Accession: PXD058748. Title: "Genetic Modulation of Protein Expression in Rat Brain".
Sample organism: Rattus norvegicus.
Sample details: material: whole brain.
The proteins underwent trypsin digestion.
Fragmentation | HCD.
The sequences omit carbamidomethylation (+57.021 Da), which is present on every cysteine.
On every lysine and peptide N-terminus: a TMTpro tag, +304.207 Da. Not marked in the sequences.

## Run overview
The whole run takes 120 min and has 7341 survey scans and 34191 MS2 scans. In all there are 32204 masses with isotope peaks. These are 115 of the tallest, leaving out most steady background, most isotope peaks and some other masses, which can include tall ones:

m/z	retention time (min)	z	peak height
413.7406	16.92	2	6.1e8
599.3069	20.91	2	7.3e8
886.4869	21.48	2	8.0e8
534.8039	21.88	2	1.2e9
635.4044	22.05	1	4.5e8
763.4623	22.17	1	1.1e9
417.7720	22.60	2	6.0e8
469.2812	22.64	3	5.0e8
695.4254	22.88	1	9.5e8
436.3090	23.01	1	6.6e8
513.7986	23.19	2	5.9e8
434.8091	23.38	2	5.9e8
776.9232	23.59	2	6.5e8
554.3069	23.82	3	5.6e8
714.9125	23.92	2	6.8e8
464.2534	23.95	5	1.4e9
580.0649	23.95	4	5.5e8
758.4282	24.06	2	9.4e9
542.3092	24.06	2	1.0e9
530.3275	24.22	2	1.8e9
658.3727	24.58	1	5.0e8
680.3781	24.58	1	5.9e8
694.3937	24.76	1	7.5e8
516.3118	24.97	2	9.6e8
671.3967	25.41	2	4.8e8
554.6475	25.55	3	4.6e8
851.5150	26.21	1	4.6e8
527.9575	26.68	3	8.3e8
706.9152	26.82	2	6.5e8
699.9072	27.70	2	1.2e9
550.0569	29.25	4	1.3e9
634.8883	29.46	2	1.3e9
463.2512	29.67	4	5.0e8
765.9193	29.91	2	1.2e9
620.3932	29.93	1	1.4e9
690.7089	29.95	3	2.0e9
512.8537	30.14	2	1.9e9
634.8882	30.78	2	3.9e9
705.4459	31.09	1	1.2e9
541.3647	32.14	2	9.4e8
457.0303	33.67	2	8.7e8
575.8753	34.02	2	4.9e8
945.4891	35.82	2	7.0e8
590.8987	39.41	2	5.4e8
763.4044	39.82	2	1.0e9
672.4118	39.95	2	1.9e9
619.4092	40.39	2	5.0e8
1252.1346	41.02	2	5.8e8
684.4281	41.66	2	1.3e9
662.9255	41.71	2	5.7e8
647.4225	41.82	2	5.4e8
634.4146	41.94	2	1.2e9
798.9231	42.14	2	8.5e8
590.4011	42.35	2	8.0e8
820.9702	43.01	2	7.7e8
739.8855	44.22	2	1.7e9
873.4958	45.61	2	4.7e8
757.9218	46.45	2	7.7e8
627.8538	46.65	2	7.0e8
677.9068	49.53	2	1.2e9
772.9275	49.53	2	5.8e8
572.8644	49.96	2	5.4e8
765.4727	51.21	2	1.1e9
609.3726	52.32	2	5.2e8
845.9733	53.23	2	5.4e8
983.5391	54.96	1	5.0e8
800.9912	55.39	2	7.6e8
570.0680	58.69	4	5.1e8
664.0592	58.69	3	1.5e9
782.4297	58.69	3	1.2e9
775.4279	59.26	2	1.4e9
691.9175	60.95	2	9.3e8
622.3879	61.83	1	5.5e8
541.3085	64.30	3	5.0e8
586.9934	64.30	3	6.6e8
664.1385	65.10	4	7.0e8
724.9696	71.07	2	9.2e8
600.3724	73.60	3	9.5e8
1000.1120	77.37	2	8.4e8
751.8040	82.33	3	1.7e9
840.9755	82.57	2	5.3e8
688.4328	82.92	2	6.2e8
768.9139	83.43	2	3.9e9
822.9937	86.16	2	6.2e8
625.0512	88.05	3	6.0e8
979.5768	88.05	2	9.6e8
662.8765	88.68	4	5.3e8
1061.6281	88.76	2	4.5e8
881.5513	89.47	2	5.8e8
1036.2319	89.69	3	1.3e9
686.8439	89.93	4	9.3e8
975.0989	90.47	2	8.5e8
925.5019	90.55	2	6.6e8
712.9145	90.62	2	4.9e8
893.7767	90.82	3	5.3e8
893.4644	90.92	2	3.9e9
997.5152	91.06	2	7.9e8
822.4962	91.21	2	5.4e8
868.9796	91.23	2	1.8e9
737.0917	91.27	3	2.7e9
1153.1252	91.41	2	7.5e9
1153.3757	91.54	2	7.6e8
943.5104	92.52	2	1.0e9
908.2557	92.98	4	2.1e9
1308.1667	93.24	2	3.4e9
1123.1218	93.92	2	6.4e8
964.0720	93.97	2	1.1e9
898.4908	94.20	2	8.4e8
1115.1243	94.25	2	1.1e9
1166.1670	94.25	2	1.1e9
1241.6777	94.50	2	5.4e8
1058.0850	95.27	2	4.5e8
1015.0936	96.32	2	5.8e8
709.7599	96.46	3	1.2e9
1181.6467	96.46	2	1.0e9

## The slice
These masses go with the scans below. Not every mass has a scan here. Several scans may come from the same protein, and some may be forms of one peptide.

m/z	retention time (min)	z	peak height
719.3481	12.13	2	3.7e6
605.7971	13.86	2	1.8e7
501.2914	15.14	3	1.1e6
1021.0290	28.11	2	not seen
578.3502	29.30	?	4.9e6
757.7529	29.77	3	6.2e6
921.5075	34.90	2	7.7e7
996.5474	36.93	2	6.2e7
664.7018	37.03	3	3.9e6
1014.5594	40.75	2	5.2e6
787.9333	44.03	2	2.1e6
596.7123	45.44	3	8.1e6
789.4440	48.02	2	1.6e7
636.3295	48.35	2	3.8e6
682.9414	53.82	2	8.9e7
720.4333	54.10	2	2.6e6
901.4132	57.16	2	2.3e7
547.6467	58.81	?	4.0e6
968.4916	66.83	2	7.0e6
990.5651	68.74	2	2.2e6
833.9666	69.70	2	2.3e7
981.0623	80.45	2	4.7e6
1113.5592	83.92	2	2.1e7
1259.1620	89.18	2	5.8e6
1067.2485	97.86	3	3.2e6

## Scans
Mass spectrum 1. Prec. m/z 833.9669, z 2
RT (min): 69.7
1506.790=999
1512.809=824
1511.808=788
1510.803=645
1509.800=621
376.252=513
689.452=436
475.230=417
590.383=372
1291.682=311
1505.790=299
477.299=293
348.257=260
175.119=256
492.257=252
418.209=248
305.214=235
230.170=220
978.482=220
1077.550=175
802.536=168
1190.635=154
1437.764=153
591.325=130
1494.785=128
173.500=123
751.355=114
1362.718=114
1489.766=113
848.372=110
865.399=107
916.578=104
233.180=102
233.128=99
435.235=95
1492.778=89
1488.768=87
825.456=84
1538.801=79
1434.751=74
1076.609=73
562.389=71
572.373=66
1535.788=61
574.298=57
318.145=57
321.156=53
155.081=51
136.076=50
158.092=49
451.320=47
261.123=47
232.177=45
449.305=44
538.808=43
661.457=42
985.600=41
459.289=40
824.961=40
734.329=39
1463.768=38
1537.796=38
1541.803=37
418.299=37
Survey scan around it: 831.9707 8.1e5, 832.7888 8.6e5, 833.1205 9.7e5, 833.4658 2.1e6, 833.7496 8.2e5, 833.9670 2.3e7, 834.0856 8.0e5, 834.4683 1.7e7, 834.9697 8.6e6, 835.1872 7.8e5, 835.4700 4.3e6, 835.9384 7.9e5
Shortlist:
1. ATLVLNCVGPYR	secure, 99%
Annotated peaks: b1 (376.252), b4 (689.452), y4-NH3 (475.230), b3 (590.383), y11 (1291.682), b2 (477.299), a1 (348.257), y1 (175.119), y4 (492.257), y3-NH3 (418.209), whole tag (305.214), y8 (978.482), y9 (1077.550), b5 (802.536), y10 (1190.635), y5 (591.325), y6 (751.355), y7-NH3 (848.372), y7 (865.399), b6 (916.578), internal PY-CO (233.128), y3 (435.235), p-NH3 2+ (825.456), b7 (1076.609), a3 (562.389), b3-H2O (572.373), y5-NH3 (574.298), internal GPY (318.145), y2-NH3 (321.156), internal GP (155.081), immonium Y (136.076), y1-NH3 (158.092), internal PY (261.123), a2 (449.305), a4 (661.457), b2-H2O (459.289), p-H2O 2+ (824.961), y6-NH3 (734.329)

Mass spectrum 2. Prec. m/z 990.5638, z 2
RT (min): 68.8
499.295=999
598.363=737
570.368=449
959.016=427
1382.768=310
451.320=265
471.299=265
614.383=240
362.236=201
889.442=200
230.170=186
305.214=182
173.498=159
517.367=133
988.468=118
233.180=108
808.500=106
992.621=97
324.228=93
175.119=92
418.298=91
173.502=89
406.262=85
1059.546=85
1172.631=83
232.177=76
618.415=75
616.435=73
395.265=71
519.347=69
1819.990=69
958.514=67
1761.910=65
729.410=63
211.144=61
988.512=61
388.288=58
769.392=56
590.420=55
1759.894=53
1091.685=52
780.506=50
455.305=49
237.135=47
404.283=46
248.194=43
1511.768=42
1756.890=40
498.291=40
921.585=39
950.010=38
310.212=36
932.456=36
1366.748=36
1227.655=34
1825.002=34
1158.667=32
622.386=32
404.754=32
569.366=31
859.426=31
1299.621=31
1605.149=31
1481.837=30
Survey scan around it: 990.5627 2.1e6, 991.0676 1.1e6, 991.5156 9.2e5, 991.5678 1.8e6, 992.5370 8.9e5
Shortlist:
1. GHVPLLAVCDYK	secure, 99%
Annotated peaks: b2 (499.295), b3 (598.363), a3 (570.368), y9 (1382.768), y1 (451.320), a2 (471.299), y2 (614.383), b1 (362.236), y4 (889.442), whole tag (305.214), b5 (808.500), b7 (992.621), internal PLL (324.228), y6 (1059.546), y7 (1172.631), internal PLLA (395.265), y3 (729.410), internal PL (211.144), y5 (988.512), b8 (1091.685), a5 (780.506), internal HV (237.135), b6 (921.585), internal VPL (310.212), b10 (1366.748), y10 (1481.837)

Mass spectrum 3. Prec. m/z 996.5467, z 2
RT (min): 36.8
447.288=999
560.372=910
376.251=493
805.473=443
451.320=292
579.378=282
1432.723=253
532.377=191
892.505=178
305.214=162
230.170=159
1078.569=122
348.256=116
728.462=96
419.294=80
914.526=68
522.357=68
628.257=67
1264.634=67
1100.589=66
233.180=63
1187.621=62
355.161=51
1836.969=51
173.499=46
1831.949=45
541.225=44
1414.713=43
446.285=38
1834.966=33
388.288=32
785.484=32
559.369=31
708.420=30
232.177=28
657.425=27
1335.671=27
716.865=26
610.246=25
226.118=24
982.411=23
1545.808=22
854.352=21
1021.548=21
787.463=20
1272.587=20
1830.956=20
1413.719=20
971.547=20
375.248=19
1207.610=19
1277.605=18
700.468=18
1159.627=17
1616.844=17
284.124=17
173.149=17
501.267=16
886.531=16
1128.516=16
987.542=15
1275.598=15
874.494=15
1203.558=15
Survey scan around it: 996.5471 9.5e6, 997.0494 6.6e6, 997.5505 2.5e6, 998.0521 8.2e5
Shortlist:
1. AALPAGEGESPEGAK	secure, 99%
Annotated peaks: b2 (447.288), b3 (560.372), b1 (376.251), y5 (805.473), y1 (451.320), y3 (579.378), y12 (1432.723), a3 (532.377), y6 (892.505), whole tag (305.214), y8 (1078.569), a1 (348.256), b5 (728.462), a2 (419.294), b7 (914.526), y2 (522.357), y10 (1264.634), b9 (1100.589), b10 (1187.621), internal PAGE (355.161), internal PAGEGE (541.225), y12-H2O (1414.713), b6 (785.484), y4 (708.420), b4 (657.425), y11 (1335.671), y12 2+ (716.865), internal PAG (226.118), y13 (1545.808), y7 (1021.548), y5-H2O (787.463), b12 (1413.719), b8 (971.547), y9 (1207.610), a5 (700.468), a10 (1159.627), y14 (1616.844), internal PEG (284.124), a7 (886.531), p-H2O 2+ (987.542), y6-H2O (874.494)

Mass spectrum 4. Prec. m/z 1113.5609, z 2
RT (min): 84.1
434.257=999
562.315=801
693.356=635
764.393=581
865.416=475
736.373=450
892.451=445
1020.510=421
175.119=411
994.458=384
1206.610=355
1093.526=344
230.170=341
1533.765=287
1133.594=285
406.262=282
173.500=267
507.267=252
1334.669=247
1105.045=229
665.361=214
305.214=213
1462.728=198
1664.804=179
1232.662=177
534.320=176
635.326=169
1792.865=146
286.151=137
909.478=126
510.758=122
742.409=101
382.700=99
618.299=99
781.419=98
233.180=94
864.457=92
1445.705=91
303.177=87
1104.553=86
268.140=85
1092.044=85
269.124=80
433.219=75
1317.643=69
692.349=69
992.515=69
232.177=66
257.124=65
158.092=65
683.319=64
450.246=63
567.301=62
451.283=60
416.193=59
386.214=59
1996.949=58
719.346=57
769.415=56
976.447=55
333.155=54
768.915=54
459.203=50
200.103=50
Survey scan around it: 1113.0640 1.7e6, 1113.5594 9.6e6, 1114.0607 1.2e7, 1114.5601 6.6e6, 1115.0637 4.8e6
Shortlist:
1. EQMAQQLVEETQGFQR	secure, 99%
Annotated peaks: b1 (434.257), b2 (562.315), b3 (693.356), b4 (764.393), y7 (865.416), y6 (736.373), b5 (892.451), b6 (1020.510), y1 (175.119), y8 (994.458), y10 (1206.610), y9 (1093.526), y13 (1533.765), b7 (1133.594), a1 (406.262), y4 (507.267), y11 (1334.669), p-NH3 2+ (1105.045), a3 (665.361), whole tag (305.214), y12 (1462.728), y14 (1664.804), b8 (1232.662), a2 (534.320), y5 (635.326), y15 (1792.865), y2-NH3 (286.151), y5-NH3 (618.299), a5 (864.457), y12-NH3 (1445.705), y2 (303.177), p-H2O 2+ (1104.553), y3-NH3 (433.219), y11-NH3 (1317.643), a6 (992.515), internal QQ (257.124), y1-NH3 (158.092), y3 (450.246), y6-NH3 (719.346), y8-H2O (976.447), internal QGF (333.155), internal QMAQ (459.203), internal AQ (200.103)

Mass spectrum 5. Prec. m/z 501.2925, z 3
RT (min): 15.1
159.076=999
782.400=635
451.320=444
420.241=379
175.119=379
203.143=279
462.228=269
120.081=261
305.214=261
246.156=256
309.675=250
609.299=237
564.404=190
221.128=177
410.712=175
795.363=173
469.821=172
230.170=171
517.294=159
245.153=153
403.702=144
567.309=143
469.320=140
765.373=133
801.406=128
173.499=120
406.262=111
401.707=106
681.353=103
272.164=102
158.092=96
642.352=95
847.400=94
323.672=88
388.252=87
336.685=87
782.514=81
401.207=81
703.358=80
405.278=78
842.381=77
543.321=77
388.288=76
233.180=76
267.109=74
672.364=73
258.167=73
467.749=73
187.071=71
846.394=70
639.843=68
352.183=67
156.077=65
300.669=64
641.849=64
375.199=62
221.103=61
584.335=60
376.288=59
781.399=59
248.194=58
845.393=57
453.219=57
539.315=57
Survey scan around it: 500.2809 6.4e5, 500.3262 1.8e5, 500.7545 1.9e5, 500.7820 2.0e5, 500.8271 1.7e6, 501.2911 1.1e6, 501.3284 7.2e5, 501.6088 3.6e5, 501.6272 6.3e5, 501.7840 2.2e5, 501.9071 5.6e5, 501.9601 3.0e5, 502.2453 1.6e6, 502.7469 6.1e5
Shortlist:
1. THEEHLK	probable, 90%
Annotated peaks: y1 (451.320), whole tag (305.214), y2 (564.404), b4 (801.406), b1 (406.262), b2 2+ (272.164), b3 2+ (336.685), b4 2+ (401.207), b2 (543.321), b3 (672.364)

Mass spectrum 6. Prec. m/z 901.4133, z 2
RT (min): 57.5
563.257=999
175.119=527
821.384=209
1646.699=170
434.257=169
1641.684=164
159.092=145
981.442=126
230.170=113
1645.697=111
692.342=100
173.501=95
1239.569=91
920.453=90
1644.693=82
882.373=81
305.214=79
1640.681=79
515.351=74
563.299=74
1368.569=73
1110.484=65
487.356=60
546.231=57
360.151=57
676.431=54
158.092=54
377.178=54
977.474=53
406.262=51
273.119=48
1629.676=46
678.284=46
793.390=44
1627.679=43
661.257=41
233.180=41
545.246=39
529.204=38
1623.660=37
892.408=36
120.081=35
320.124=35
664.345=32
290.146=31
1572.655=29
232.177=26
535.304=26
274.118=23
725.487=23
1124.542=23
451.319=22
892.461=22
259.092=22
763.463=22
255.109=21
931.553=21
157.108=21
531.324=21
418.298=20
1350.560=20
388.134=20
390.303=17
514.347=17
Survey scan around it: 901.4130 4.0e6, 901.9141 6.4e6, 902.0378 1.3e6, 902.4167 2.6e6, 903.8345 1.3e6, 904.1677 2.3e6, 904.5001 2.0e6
Shortlist:
1. EEEEVGFDWSDR	secure, 99%
Annotated peaks: y4 (563.257), y1 (175.119), b4 (821.384), b1 (434.257), immonium W (159.092), y8 (981.442), b3 (692.342), b8 (1239.569), b5 (920.453), y7 (882.373), whole tag (305.214), b2 (563.299), y11 (1368.569), y9 (1110.484), y4-NH3 (546.231), y3-NH3 (360.151), y1-NH3 (158.092), y3 (377.178), b6 (977.474), a1 (406.262), y2-NH3 (273.119), y5 (678.284), a4 (793.390), y5-NH3 (661.257), y4-H2O (545.246), p-H2O 2+ (892.408), immonium F (120.081), internal GFD (320.124), a3 (664.345), y2 (290.146), a2 (535.304), internal WS (274.118), b7 (1124.542), a5 (892.461), internal EE (259.092), y1-H2O (157.108), y11-H2O (1350.560), internal EEE (388.134)

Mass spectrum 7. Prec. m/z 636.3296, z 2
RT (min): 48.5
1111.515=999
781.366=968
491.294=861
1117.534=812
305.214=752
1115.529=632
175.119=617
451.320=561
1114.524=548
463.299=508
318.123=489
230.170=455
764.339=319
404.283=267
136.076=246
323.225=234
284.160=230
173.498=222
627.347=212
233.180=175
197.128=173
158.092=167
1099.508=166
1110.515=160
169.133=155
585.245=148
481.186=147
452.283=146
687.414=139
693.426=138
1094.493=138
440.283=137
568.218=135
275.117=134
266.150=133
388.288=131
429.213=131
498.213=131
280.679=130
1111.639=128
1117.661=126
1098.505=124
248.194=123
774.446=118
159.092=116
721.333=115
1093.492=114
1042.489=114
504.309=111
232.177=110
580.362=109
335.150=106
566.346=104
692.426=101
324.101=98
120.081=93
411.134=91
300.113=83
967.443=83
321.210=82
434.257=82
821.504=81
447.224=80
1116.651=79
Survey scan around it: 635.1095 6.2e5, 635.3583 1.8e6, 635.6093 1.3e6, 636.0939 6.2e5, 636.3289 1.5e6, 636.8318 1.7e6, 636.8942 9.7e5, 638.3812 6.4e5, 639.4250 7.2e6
Shortlist:
1. WPVSYCR	secure, 98%
Annotated peaks: y6 (781.366), b1 (491.294), whole tag (305.214), y1 (175.119), a1 (463.299), y2-NH3 (318.123), y6-NH3 (764.339), immonium Y (136.076), internal PVS (284.160), y1-NH3 (158.092), y4 (585.245), y3-NH3 (481.186), b3 (687.414), y4-NH3 (568.218), internal PVS-H2O (266.150), y3 (498.213), b4 (774.446), immonium W (159.092), y2 (335.150), internal SYC (411.134), internal PVSY (447.224)

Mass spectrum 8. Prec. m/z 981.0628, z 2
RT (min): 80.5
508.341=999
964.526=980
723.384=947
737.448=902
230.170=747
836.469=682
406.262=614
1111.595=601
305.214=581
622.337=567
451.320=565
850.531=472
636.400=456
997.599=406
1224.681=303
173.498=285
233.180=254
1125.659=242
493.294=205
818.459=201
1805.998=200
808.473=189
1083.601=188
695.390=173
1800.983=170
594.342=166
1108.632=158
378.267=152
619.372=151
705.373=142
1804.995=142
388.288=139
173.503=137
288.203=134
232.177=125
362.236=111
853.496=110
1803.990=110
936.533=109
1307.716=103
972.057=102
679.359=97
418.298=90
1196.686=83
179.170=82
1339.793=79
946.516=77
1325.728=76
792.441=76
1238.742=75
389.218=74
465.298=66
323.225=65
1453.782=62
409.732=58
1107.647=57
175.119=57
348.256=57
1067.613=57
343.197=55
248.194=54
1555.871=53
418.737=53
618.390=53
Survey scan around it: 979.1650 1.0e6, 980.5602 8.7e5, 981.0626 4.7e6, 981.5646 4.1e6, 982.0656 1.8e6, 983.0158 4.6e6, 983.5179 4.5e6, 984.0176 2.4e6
Shortlist:
1. TSETIQFLTQGK	secure, 99%
Annotated peaks: y2 (508.341), b6 (964.526), b4 (723.384), y4 (737.448), b5 (836.469), b1 (406.262), b7 (1111.595), whole tag (305.214), b3 (622.337), y1 (451.320), y5 (850.531), y3 (636.400), y6 (997.599), b8 (1224.681), y7 (1125.659), b2 (493.294), b5-H2O (818.459), a5 (808.473), a7 (1083.601), a4 (695.390), a3 (594.342), y7-NH3 (1108.632), a1 (378.267), y3-NH3 (619.372), b4-H2O (705.373), a6 (936.533), b9-H2O (1307.716), p-H2O 2+ (972.057), a8 (1196.686), y9 (1339.793), b6-H2O (946.516), b9 (1325.728), y8 (1238.742), internal IQF (389.218), a2 (465.298), b10 (1453.782), y7-H2O (1107.647), internal TIQ (343.197), y11 (1555.871), y3-H2O (618.390)

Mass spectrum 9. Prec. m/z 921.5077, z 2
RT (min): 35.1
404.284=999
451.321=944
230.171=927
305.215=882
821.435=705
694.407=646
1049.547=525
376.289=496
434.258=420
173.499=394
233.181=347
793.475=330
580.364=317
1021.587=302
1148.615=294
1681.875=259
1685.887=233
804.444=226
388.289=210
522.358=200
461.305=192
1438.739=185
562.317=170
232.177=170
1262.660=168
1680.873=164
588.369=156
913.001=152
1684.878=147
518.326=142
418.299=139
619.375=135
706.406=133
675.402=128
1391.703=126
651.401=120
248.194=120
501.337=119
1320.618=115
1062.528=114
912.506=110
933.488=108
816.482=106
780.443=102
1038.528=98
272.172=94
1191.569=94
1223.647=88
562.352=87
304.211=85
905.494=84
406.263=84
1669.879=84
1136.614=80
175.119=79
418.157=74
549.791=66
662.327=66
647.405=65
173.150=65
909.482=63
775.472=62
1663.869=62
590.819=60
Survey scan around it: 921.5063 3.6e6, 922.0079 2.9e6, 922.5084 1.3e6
Shortlist:
1. VGGTSDVEVNEK	secure, 99%
Annotated peaks: b1 (404.284), y1 (451.321), whole tag (305.215), b6 (821.435), y3 (694.407), b8 (1049.547), a1 (376.289), y4 (793.475), y2 (580.364), y6 (1021.587), b9 (1148.615), b2 (461.305), y11 (1438.739), b10 (1262.660), p-NH3 2+ (913.001), b3 (518.326), b4 (619.375), b5 (706.406), b11 (1391.703), p-H2O 2+ (912.506), y8 (1223.647), y2-H2O (562.352), y5-NH3 (905.494), y7 (1136.614), y4-H2O (775.472)

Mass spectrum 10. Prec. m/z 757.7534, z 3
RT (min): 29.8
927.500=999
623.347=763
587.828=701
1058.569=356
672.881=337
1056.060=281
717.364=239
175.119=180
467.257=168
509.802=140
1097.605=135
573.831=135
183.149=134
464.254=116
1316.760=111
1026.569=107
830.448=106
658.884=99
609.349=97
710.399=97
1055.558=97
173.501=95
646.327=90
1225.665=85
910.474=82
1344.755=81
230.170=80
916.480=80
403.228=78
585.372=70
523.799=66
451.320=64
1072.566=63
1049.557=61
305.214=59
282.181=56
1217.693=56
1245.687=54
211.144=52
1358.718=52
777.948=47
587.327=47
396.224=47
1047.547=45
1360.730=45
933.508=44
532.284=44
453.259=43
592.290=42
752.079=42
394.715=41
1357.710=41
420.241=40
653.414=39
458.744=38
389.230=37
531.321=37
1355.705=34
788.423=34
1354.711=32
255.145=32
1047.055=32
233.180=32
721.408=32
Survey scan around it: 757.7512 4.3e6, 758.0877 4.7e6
Shortlist:
1. SRQEQIQAVPIANSQAAR	secure, 99%
Annotated peaks: y9 (927.500), b8 2+ (623.347), b7 2+ (587.828), b9 2+ (672.881), y7 (717.364), y1 (175.119), b5 2+ (467.257), y11 (1097.605), internal PI-CO (183.149), y9 2+ (464.254), a9 (1316.760), y10 (1026.569), y8 (830.448), y6 (646.327), y12 (1225.665), y9-NH3 (910.474), b9 (1344.755), b5-NH3 (916.480), b4 2+ (403.228), b6 2+ (523.799), whole tag (305.214), internal PIA (282.181), a8 (1217.693), b8 (1245.687), internal PI (211.144), b11 2+ (777.948), internal QAVP (396.224), b5 (933.508), y5 (532.284), p-NH3 3+ (752.079), b4-NH3 2+ (394.715), b5-NH3 2+ (458.744), b2-NH3 (531.321), b4-NH3 (788.423), b10 2+ (721.408)

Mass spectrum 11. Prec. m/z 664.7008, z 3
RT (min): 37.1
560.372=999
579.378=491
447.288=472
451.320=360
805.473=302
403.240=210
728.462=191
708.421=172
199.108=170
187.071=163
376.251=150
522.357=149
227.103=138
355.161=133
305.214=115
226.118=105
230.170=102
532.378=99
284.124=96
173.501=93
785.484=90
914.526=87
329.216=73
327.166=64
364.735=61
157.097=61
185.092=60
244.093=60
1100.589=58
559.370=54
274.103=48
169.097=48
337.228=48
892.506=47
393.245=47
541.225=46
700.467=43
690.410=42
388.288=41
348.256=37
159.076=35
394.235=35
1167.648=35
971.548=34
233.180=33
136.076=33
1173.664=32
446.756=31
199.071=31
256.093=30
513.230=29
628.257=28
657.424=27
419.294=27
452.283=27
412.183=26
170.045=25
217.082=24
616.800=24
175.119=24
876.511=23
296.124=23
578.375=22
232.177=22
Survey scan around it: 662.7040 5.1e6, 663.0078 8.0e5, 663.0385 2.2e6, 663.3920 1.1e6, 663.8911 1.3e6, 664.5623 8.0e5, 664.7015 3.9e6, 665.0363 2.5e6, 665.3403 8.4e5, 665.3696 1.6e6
The same neutral mass as scan 3, in a different charge state and at about the same time. The peaks in common include that scan's b8, b9, y1, y2, y3, y4, y5 and y6.
Shortlist:
1. AALPAGEGESPEGAK	secure, 99%
Annotated peaks: b3 (560.372), y3 (579.378), b2 (447.288), y1 (451.320), y5 (805.473), y5 2+ (403.240), b5 (728.462), y4 (708.421), internal PE-CO (199.108), internal GE (187.071), b1 (376.251), y2 (522.357), internal PE (227.103), internal PAGE (355.161), whole tag (305.214), internal PAG (226.118), a3 (532.378), internal PEG (284.124), b6 (785.484), b7 (914.526), internal SP-CO (157.097), internal SP (185.092), internal GEG (244.093), b9 (1100.589), internal GES (274.103), internal PA (169.097), y6 (892.506), internal PAGEGE (541.225), a5 (700.467), y4-H2O (690.410), a1 (348.256), internal GE-CO (159.076), y5-H2O 2+ (394.235), b8 (971.548), y6 2+ (446.756), internal ES-H2O (199.071), internal GES-H2O (256.093), b4 (657.424), a2 (419.294), internal PAGEG (412.183), internal ES (217.082)

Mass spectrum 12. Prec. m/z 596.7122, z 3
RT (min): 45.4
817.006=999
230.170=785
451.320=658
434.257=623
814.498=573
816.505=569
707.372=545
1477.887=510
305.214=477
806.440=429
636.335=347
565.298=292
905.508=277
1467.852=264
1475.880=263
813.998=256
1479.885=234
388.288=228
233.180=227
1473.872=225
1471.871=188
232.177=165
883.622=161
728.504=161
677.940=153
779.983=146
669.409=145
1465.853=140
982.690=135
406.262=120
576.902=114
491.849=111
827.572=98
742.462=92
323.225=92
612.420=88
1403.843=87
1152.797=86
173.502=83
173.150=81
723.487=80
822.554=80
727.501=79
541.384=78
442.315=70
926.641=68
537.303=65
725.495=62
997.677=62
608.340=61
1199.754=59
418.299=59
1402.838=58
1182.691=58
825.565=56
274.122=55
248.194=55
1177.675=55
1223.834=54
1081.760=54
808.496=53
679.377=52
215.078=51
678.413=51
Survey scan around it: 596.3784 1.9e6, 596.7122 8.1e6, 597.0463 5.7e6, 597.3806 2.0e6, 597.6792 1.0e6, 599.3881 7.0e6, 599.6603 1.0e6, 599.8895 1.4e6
Shortlist:
1. EMAAVVKK	secure, 99%
Annotated peaks: y1 (451.320), b1 (434.257), b4 (707.372), whole tag (305.214), b5 (806.440), b3 (636.335), b2 (565.298), b6 (905.508), y2 (883.622), y7 2+ (677.940), b7 2+ (669.409), y3 (982.690), a1 (406.262), y5 2+ (576.902), y3 2+ (491.849), y6 2+ (612.420), y5 (1152.797), y4 2+ (541.384), y2 2+ (442.315), a2 (537.303), a3 (608.340), internal MAA (274.122), y6 (1223.834), y4 (1081.760), a4 (679.377)

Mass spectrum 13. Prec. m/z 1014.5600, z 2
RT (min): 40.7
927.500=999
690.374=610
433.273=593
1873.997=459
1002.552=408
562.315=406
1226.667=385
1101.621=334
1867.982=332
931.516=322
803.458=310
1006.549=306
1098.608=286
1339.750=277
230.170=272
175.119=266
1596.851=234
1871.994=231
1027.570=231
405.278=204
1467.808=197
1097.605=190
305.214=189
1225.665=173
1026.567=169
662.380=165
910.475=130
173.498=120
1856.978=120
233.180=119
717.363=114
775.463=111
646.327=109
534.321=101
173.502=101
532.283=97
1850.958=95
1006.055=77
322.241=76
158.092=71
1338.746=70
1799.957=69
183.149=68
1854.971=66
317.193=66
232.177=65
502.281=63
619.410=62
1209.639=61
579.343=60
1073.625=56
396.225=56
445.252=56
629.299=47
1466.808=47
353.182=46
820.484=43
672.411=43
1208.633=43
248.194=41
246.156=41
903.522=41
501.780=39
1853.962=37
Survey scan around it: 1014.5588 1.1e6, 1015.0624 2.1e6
Against scan 10, this peptide measures about 243.13 Da lighter. Recurring here: scan 10's y1, y5, y6, y7, y9, y10, y11 and y12. Shifted by that mass: scan 10's b5 to 690.374 (b3 here), b8 to 1002.552 (b6 here), b9 to 1101.621 (b7 here).
Shortlist:
1. QEQIQAVPIANSQAAR	secure, 99%
Annotated peaks: y9 (927.500), b3 (690.374), b1 (433.273), b6 (1002.552), b2 (562.315), b7 (1101.621), b5 (931.516), b4 (803.458), y1 (175.119), a1 (405.278), y11 (1097.605), whole tag (305.214), y12 (1225.665), y10 (1026.567), a3 (662.380), y9-NH3 (910.475), y7 (717.363), a4 (775.463), y6 (646.327), a2 (534.321), y5 (532.283), p-NH3 2+ (1006.055), y1-NH3 (158.092), y13 (1338.746), y3 (317.193), y12-NH3 M+1 (1209.639), a7 (1073.625), internal QAVP (396.225), y4 (445.252), y6-NH3 (629.299), y14 (1466.808), y12-NH3 (1208.633), y2 (246.156), a5 (903.522)

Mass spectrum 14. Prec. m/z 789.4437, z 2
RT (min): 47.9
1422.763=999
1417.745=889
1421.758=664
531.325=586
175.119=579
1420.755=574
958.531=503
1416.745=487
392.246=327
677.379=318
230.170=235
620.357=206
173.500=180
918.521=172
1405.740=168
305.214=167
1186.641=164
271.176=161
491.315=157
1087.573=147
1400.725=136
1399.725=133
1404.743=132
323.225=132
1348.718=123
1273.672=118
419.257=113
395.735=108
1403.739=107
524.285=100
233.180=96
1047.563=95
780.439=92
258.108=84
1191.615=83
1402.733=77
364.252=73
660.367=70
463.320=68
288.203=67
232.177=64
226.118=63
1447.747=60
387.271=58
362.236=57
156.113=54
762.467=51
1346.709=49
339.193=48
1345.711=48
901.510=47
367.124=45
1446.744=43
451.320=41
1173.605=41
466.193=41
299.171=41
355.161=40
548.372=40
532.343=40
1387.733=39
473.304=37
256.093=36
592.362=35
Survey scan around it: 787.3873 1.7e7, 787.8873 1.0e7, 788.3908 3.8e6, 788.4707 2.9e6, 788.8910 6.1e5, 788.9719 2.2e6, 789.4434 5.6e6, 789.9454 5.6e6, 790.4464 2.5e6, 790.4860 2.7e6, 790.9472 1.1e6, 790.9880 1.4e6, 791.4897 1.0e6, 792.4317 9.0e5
Shortlist:
1. SVEGLQEGSVLR	secure, 99%
Annotated peaks: y5 (531.325), y1 (175.119), y9 (958.531), b1 (392.246), b4 (677.379), b3 (620.357), b6 (918.521), whole tag (305.214), y11 (1186.641), y2-NH3 (271.176), b2 (491.315), y10 (1087.573), b7 (1047.563), p-H2O 2+ (780.439), b9 (1191.615), a1 (364.252), y6 (660.367), a2 (463.320), y2 (288.203), y3 (387.271), y8 (901.510), b9-H2O (1173.605), internal GLQ (299.171), b2-H2O (473.304), a3 (592.362)

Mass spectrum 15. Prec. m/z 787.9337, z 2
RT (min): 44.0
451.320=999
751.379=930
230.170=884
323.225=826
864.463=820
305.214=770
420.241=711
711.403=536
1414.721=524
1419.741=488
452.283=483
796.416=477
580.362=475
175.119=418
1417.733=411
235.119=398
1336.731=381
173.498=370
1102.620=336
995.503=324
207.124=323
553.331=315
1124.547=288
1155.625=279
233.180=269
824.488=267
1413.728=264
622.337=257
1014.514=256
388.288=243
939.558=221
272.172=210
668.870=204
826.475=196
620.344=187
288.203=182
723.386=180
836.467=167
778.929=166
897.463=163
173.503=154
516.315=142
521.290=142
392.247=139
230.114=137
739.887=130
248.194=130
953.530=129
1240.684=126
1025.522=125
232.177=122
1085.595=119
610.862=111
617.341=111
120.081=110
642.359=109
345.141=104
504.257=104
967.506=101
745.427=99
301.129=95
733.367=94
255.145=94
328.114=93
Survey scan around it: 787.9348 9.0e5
Shortlist:
1. DTTELMEK	secure, 99%
Annotated peaks: y1 (451.320), b4 (751.379), b5 (864.463), whole tag (305.214), b1 (420.241), y3 (711.403), y2 (580.362), b6 (995.503), b7 (1124.547), y7 (1155.625), y4 (824.488), b3 (622.337), a4 (723.386), a5 (836.467), p-H2O 2+ (778.929), b2 (521.290), a1 (392.247), y5 (953.530), a6 (967.506), b4-H2O (733.367)

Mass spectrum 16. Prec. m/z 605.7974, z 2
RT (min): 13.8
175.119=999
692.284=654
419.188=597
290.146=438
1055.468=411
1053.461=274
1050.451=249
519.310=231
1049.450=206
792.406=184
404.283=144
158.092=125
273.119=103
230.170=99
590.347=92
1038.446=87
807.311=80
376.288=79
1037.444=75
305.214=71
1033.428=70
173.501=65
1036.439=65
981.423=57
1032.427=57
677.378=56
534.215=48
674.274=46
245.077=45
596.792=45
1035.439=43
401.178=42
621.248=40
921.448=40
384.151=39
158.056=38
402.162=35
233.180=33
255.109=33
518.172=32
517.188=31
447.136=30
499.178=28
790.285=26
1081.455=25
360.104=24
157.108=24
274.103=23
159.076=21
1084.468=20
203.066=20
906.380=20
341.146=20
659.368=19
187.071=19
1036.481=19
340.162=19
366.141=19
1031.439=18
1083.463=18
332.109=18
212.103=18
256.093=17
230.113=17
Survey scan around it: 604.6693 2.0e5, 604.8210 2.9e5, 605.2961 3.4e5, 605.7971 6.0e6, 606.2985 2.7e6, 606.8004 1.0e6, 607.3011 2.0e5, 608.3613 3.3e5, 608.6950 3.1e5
Shortlist:
1. VDASDEDR	secure, 99%
Annotated peaks: y1 (175.119), y6 (692.284), y3 (419.188), y2 (290.146), b2 (519.310), b5 (792.406), b1 (404.283), y1-NH3 (158.092), y2-NH3 (273.119), b3 (590.347), y7 (807.311), a1 (376.288), whole tag (305.214), b4 (677.378), y4 (534.215), y6-H2O (674.274), internal DE (245.077), p-H2O 2+ (596.792), y3-H2O (401.178), y5 (621.248), b6 (921.448), y3-NH3 (402.162), y4-NH3 (517.188), internal SDED (447.136), y7-NH3 (790.285), internal DED (360.104), y1-H2O (157.108), internal DAS (274.103), internal AS (159.076), internal SD (203.066), b4-H2O (659.368), internal DA (187.071), b7 (1036.481), internal SDE (332.109), internal DAS-H2O (256.093)

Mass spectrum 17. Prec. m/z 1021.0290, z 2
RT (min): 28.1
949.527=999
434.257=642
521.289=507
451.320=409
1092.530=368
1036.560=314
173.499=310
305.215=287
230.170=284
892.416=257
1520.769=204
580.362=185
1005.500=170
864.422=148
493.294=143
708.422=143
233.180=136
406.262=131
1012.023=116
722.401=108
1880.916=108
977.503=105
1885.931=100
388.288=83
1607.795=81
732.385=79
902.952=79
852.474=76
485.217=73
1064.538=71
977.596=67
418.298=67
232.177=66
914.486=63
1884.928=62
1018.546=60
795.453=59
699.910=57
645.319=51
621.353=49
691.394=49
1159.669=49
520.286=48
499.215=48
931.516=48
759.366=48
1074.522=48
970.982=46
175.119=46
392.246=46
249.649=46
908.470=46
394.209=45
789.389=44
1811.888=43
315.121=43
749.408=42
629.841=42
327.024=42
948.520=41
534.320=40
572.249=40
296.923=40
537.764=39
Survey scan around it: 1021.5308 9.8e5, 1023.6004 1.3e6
Shortlist:
1. ESPGGCISPGSQEK	secure, 99%
Annotated peaks: y6 (949.527), b1 (434.257), b2 (521.289), y1 (451.320), b8 (1092.530), y7 (1036.560), whole tag (305.215), b6 (892.416), y12 (1520.769), y2 (580.362), b7 (1005.500), a6 (864.422), a2 (493.294), y3 (708.422), a1 (406.262), p-H2O 2+ (1012.023), a7 (977.503), y13 (1607.795), b5 (732.385), y5 (852.474), internal PGGCI (485.217), a8 (1064.538), y7-H2O (1018.546), y4 (795.453), y3-NH3 (691.394), internal PGSQE (499.215), y6-H2O (931.516), b8-H2O (1074.522), internal PGGCIS (572.249)

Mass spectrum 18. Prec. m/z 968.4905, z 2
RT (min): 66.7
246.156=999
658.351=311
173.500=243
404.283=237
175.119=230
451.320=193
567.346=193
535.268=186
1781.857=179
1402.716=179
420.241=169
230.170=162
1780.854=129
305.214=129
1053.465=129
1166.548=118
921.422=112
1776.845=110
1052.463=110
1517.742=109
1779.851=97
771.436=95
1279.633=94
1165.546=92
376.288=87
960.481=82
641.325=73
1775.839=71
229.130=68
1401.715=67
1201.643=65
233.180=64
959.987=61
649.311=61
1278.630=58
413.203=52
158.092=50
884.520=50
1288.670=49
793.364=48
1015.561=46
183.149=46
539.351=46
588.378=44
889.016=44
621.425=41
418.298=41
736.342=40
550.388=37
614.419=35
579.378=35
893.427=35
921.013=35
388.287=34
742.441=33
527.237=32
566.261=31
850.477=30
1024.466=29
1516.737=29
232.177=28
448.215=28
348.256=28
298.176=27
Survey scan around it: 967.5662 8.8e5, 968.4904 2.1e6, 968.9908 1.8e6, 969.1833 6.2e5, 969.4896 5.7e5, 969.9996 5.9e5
Shortlist:
1. DDNSGQMLLPLSDAR	secure, 99%
Annotated peaks: y2 (246.156), y6 (658.351), y1 (175.119), b2 (535.268), b1 (420.241), whole tag (305.214), b7 M+1 (1053.465), b8 M+1 (1166.548), b6 (921.422), b7 (1052.463), y7 (771.436), b8 (1165.546), p-NH3 2+ M+1 (960.481), y6-NH3 (641.325), y2-NH3 (229.130), y13 (1401.715), p-NH3 2+ (959.987), b3 (649.311), b9 (1278.630), internal PLSD (413.203), y1-NH3 (158.092), y8 (884.520), b5 (793.364), y9 (1015.561), b4 (736.342), a6 (893.427), a7 (1024.466), y14 (1516.737), y4 (448.215), internal PLS (298.176)

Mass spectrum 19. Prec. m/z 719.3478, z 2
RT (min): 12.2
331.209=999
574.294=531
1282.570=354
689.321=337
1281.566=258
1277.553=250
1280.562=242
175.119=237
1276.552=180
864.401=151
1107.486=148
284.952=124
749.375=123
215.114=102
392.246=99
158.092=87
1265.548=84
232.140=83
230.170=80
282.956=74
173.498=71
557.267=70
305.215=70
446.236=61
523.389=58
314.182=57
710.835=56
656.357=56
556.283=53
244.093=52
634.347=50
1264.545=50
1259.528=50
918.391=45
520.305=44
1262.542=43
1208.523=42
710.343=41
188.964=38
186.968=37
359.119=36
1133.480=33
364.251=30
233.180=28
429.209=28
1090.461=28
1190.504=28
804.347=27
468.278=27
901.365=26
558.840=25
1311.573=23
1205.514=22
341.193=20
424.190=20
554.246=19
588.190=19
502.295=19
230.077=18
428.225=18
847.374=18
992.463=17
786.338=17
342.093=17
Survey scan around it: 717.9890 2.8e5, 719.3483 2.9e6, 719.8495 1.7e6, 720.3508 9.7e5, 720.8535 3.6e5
Shortlist:
1. SQNDDQDVGR	secure, 99%
Annotated peaks: y3 (331.209), y5 (574.294), y6 (689.321), y1 (175.119), b5 (864.401), b7 (1107.486), b4 (749.375), y2-NH3 (215.114), b1 (392.246), y1-NH3 (158.092), y2 (232.140), y5-NH3 (557.267), whole tag (305.215), y4 (446.236), y3-NH3 (314.182), p-NH3 2+ (710.835), y5-H2O (556.283), internal DQ (244.093), b3 (634.347), y8 (918.391), b2 (520.305), p-H2O 2+ (710.343), internal DDQ (359.119), a1 (364.251), y4-NH3 (429.209), b7-NH3 (1090.461), y7 (804.347), y8-NH3 (901.365), b2-H2O (502.295), internal ND (230.077), y4-H2O (428.225), b5-NH3 (847.374), b6 (992.463), y7-H2O (786.338)

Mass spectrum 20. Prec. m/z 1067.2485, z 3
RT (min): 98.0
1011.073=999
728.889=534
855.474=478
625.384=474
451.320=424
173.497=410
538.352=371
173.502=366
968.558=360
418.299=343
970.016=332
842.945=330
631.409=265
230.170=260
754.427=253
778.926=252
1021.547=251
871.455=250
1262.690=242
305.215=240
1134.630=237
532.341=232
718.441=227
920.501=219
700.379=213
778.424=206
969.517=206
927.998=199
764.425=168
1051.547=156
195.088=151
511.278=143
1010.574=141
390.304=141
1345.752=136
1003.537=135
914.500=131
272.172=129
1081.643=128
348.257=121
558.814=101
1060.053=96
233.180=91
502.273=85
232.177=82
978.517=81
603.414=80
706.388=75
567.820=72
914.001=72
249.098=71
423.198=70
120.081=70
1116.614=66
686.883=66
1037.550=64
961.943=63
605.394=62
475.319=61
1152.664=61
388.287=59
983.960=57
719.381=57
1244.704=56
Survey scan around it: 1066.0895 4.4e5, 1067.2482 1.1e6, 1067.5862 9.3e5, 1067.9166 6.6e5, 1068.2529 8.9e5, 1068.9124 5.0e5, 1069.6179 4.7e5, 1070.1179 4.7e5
Shortlist:
1. LNVSSDTIQHGVEGLTYLLTESSK	secure, 99%
Annotated peaks: b11 2+ (728.889), y5 (855.474), y3 (625.384), y1 (451.320), y2 (538.352), y6 (968.558), b1 (418.299), b16-NH3 2+ (970.016), b13 2+ (842.945), b3 (631.409), y4 (754.427), b12 2+ M+1 (778.926), b7 (1021.547), b14 2+ (871.455), b9 (1262.690), whole tag (305.215), b8 (1134.630), b2 (532.341), b4 (718.441), b6 (920.501), b10 2+ (700.379), b12 2+ (778.424), b15 2+ (927.998), b17-NH3 2+ (1051.547), internal HG (195.088), a1 (390.304), y9 (1345.752), b7-H2O (1003.537), y7 (1081.643), b17 2+ (1060.053), b16 2+ (978.517), a3 (603.414), internal HGVE (423.198), y8 (1244.704)

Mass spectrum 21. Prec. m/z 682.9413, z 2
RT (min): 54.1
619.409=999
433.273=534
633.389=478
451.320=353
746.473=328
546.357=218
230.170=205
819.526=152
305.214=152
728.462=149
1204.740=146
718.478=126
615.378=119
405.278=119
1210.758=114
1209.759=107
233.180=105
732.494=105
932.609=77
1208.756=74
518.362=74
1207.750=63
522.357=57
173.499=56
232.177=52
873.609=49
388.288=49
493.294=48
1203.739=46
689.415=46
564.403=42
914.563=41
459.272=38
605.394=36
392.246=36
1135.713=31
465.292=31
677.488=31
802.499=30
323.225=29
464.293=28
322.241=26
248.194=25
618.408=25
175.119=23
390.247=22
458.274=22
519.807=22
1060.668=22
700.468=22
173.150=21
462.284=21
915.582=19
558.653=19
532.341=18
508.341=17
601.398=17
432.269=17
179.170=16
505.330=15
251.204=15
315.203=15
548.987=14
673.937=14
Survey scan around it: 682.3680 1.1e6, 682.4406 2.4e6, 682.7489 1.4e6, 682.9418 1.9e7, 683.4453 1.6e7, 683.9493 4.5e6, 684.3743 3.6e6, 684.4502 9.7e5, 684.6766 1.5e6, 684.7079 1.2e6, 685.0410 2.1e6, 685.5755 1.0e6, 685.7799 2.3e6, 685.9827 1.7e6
Shortlist:
1. QISLPAK	secure, 99%
Annotated peaks: y3 (619.409), b1 (433.273), b3 (633.389), y1 (451.320), b4 (746.473), b2 (546.357), y5 (819.526), whole tag (305.214), b4-H2O (728.462), a4 (718.478), b3-H2O (615.378), a1 (405.278), y4 (732.494), y6 (932.609), a2 (518.362), y2 (522.357), b6 (914.563), a3 (605.394), y5-NH3 (802.499), y6-NH3 (915.582), y3-H2O (601.398), y2-NH3 (505.330), p-H2O 2+ (673.937)

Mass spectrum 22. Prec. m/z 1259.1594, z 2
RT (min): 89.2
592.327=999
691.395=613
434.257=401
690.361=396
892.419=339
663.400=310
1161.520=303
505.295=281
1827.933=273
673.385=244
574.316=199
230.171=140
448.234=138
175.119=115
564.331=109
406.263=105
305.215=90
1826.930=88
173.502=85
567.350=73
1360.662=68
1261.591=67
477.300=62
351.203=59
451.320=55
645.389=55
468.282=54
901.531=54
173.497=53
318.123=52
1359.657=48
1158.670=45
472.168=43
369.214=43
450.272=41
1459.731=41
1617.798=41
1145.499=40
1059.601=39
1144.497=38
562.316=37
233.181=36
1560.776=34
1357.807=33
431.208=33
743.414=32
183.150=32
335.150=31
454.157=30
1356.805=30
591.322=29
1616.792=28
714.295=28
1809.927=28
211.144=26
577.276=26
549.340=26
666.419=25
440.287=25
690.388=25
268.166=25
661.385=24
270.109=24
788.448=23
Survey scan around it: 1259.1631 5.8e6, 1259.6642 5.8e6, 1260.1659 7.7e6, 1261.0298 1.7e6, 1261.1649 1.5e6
Shortlist:
1. EASVPLGTVVVPGDSDLELCR	secure, 99%
Annotated peaks: b3 (592.327), b4 (691.395), b1 (434.257), y5 (690.361), y7 (892.419), a4 (663.400), y10 (1161.520), b2 (505.295), b4-H2O (673.385), b3-H2O (574.316), y3 (448.234), y1 (175.119), a3 (564.331), a1 (406.263), whole tag (305.215), y17 (1826.930), internal PLGTVV (567.350), y12 M+1 (1360.662), a2 (477.300), internal PLGTV (468.282), b6 (901.531), y2-NH3 (318.123), y12 (1359.657), b9 (1158.670), internal PGDSD (472.168), internal PLGT (369.214), y15 M+1 (1617.798), y10-NH3 M+1 (1145.499), b8 (1059.601), y10-NH3 (1144.497), b11 M+1 (1357.807), y3-NH3 (431.208), internal PL-CO (183.150), y2 (335.150), b11 (1356.805), y15 (1616.792), internal PL (211.144), y4 (577.276), internal PLG (268.166), internal PGD (270.109), b5 (788.448)

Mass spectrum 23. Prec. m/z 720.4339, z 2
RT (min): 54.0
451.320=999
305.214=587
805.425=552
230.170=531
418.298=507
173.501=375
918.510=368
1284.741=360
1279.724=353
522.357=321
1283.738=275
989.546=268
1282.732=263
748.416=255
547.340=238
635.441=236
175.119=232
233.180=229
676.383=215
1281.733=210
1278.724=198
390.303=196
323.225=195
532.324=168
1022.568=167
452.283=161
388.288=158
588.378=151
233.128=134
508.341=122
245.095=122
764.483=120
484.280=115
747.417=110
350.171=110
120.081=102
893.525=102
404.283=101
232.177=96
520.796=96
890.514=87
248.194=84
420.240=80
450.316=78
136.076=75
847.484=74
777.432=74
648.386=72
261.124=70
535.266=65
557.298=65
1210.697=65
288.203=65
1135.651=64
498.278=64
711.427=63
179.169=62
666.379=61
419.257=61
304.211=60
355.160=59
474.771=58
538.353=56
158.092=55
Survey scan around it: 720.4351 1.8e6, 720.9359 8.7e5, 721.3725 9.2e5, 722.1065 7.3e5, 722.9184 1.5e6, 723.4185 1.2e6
Shortlist:
1. LEEEIAK	uncertain, 50%
2. LEEELAK	uncertain, 50%
The I/L forms fit the peaks equally well.
Annotated peaks, taking the likeliest candidate: y1 (451.320), whole tag (305.214), b4 (805.425), b1 (418.298), b5 (918.510), y2 (522.357), b6 (989.546), b2 (547.340), y3 (635.441), b3 (676.383), a1 (390.303), y6 (1022.568), y4 (764.483), y5 (893.525), a5 (890.514), a4 (777.432), a3 (648.386), p-H2O 2+ (711.427)

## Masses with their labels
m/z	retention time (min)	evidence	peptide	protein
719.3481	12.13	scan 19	SQNDDQDVGR	Map9
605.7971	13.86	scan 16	VDASDEDR	Synj1
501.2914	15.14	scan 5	THEEHLK	Plec
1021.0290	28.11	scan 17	ESPGGCISPGSQEK	Map9
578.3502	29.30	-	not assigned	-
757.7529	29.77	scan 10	SRQEQIQAVPIANSQAAR	Plec
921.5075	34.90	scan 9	VGGTSDVEVNEK	Hspd1
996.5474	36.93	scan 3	AALPAGEGESPEGAK	Amph
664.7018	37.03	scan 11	AALPAGEGESPEGAK	Amph
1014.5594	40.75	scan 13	QEQIQAVPIANSQAAR	Plec
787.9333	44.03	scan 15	DTTELMEK	Akap9
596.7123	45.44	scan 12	EMAAVVKK	Got2
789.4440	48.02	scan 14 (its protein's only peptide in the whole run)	SVEGLQEGSVLR	Cluh (rests on one peptide)
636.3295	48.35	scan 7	WPVSYCR	Sccpdh
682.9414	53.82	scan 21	QISLPAK	Slc25a22
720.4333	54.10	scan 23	LEEEIAK (I or L uncertain)	Akap9
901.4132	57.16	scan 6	EEEEVGFDWSDR	Plec
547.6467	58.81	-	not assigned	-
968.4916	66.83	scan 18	DDNSGQMLLPLSDAR	Plec
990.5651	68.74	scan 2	GHVPLLAVCDYK	Plec
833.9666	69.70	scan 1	ATLVLNCVGPYR	Sccpdh
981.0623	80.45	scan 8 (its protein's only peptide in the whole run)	TSETIQFLTQGK	EEF1A lysine methyltransferase 1 (A6KHC3) (rests on one peptide)
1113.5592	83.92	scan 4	EQMAQQLVEETQGFQR	Plec
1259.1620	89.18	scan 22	EASVPLGTVVVPGDSDLELCR	Dgkz
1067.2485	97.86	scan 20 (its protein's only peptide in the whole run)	LNVSSDTIQHGVEGLTYLLTESSK	Commd2 (rests on one peptide)

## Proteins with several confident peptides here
- Scans 1 and 7: 2 peptides of Saccharopine dehydrogenase-like oxidoreductase (Sccpdh, Q6AY30). These scans cover residues 92-103 and 233-239 of its 429 residues.
- Scans 2, 4, 5, 6, 10, 13 and 18: 7 peptides of Plectin (Plec, P30427). These scans cover residues 776-787, 945-956, 1247-1253, 1368-1385, 2491-2506 and 4007-4021 of its 4687 residues.
- Scans 15 and 23: 2 peptides of A-kinase anchoring protein 9 (Akap9, A0A0G2K548). These scans cover residues 912-919 and 1394-1400 of its 3847 residues.
- Scans 17 and 19: 2 peptides of Microtubule-associated protein 9 (Map9, D3ZAG3). These scans cover residues 132-141 and 250-263 of its 646 residues.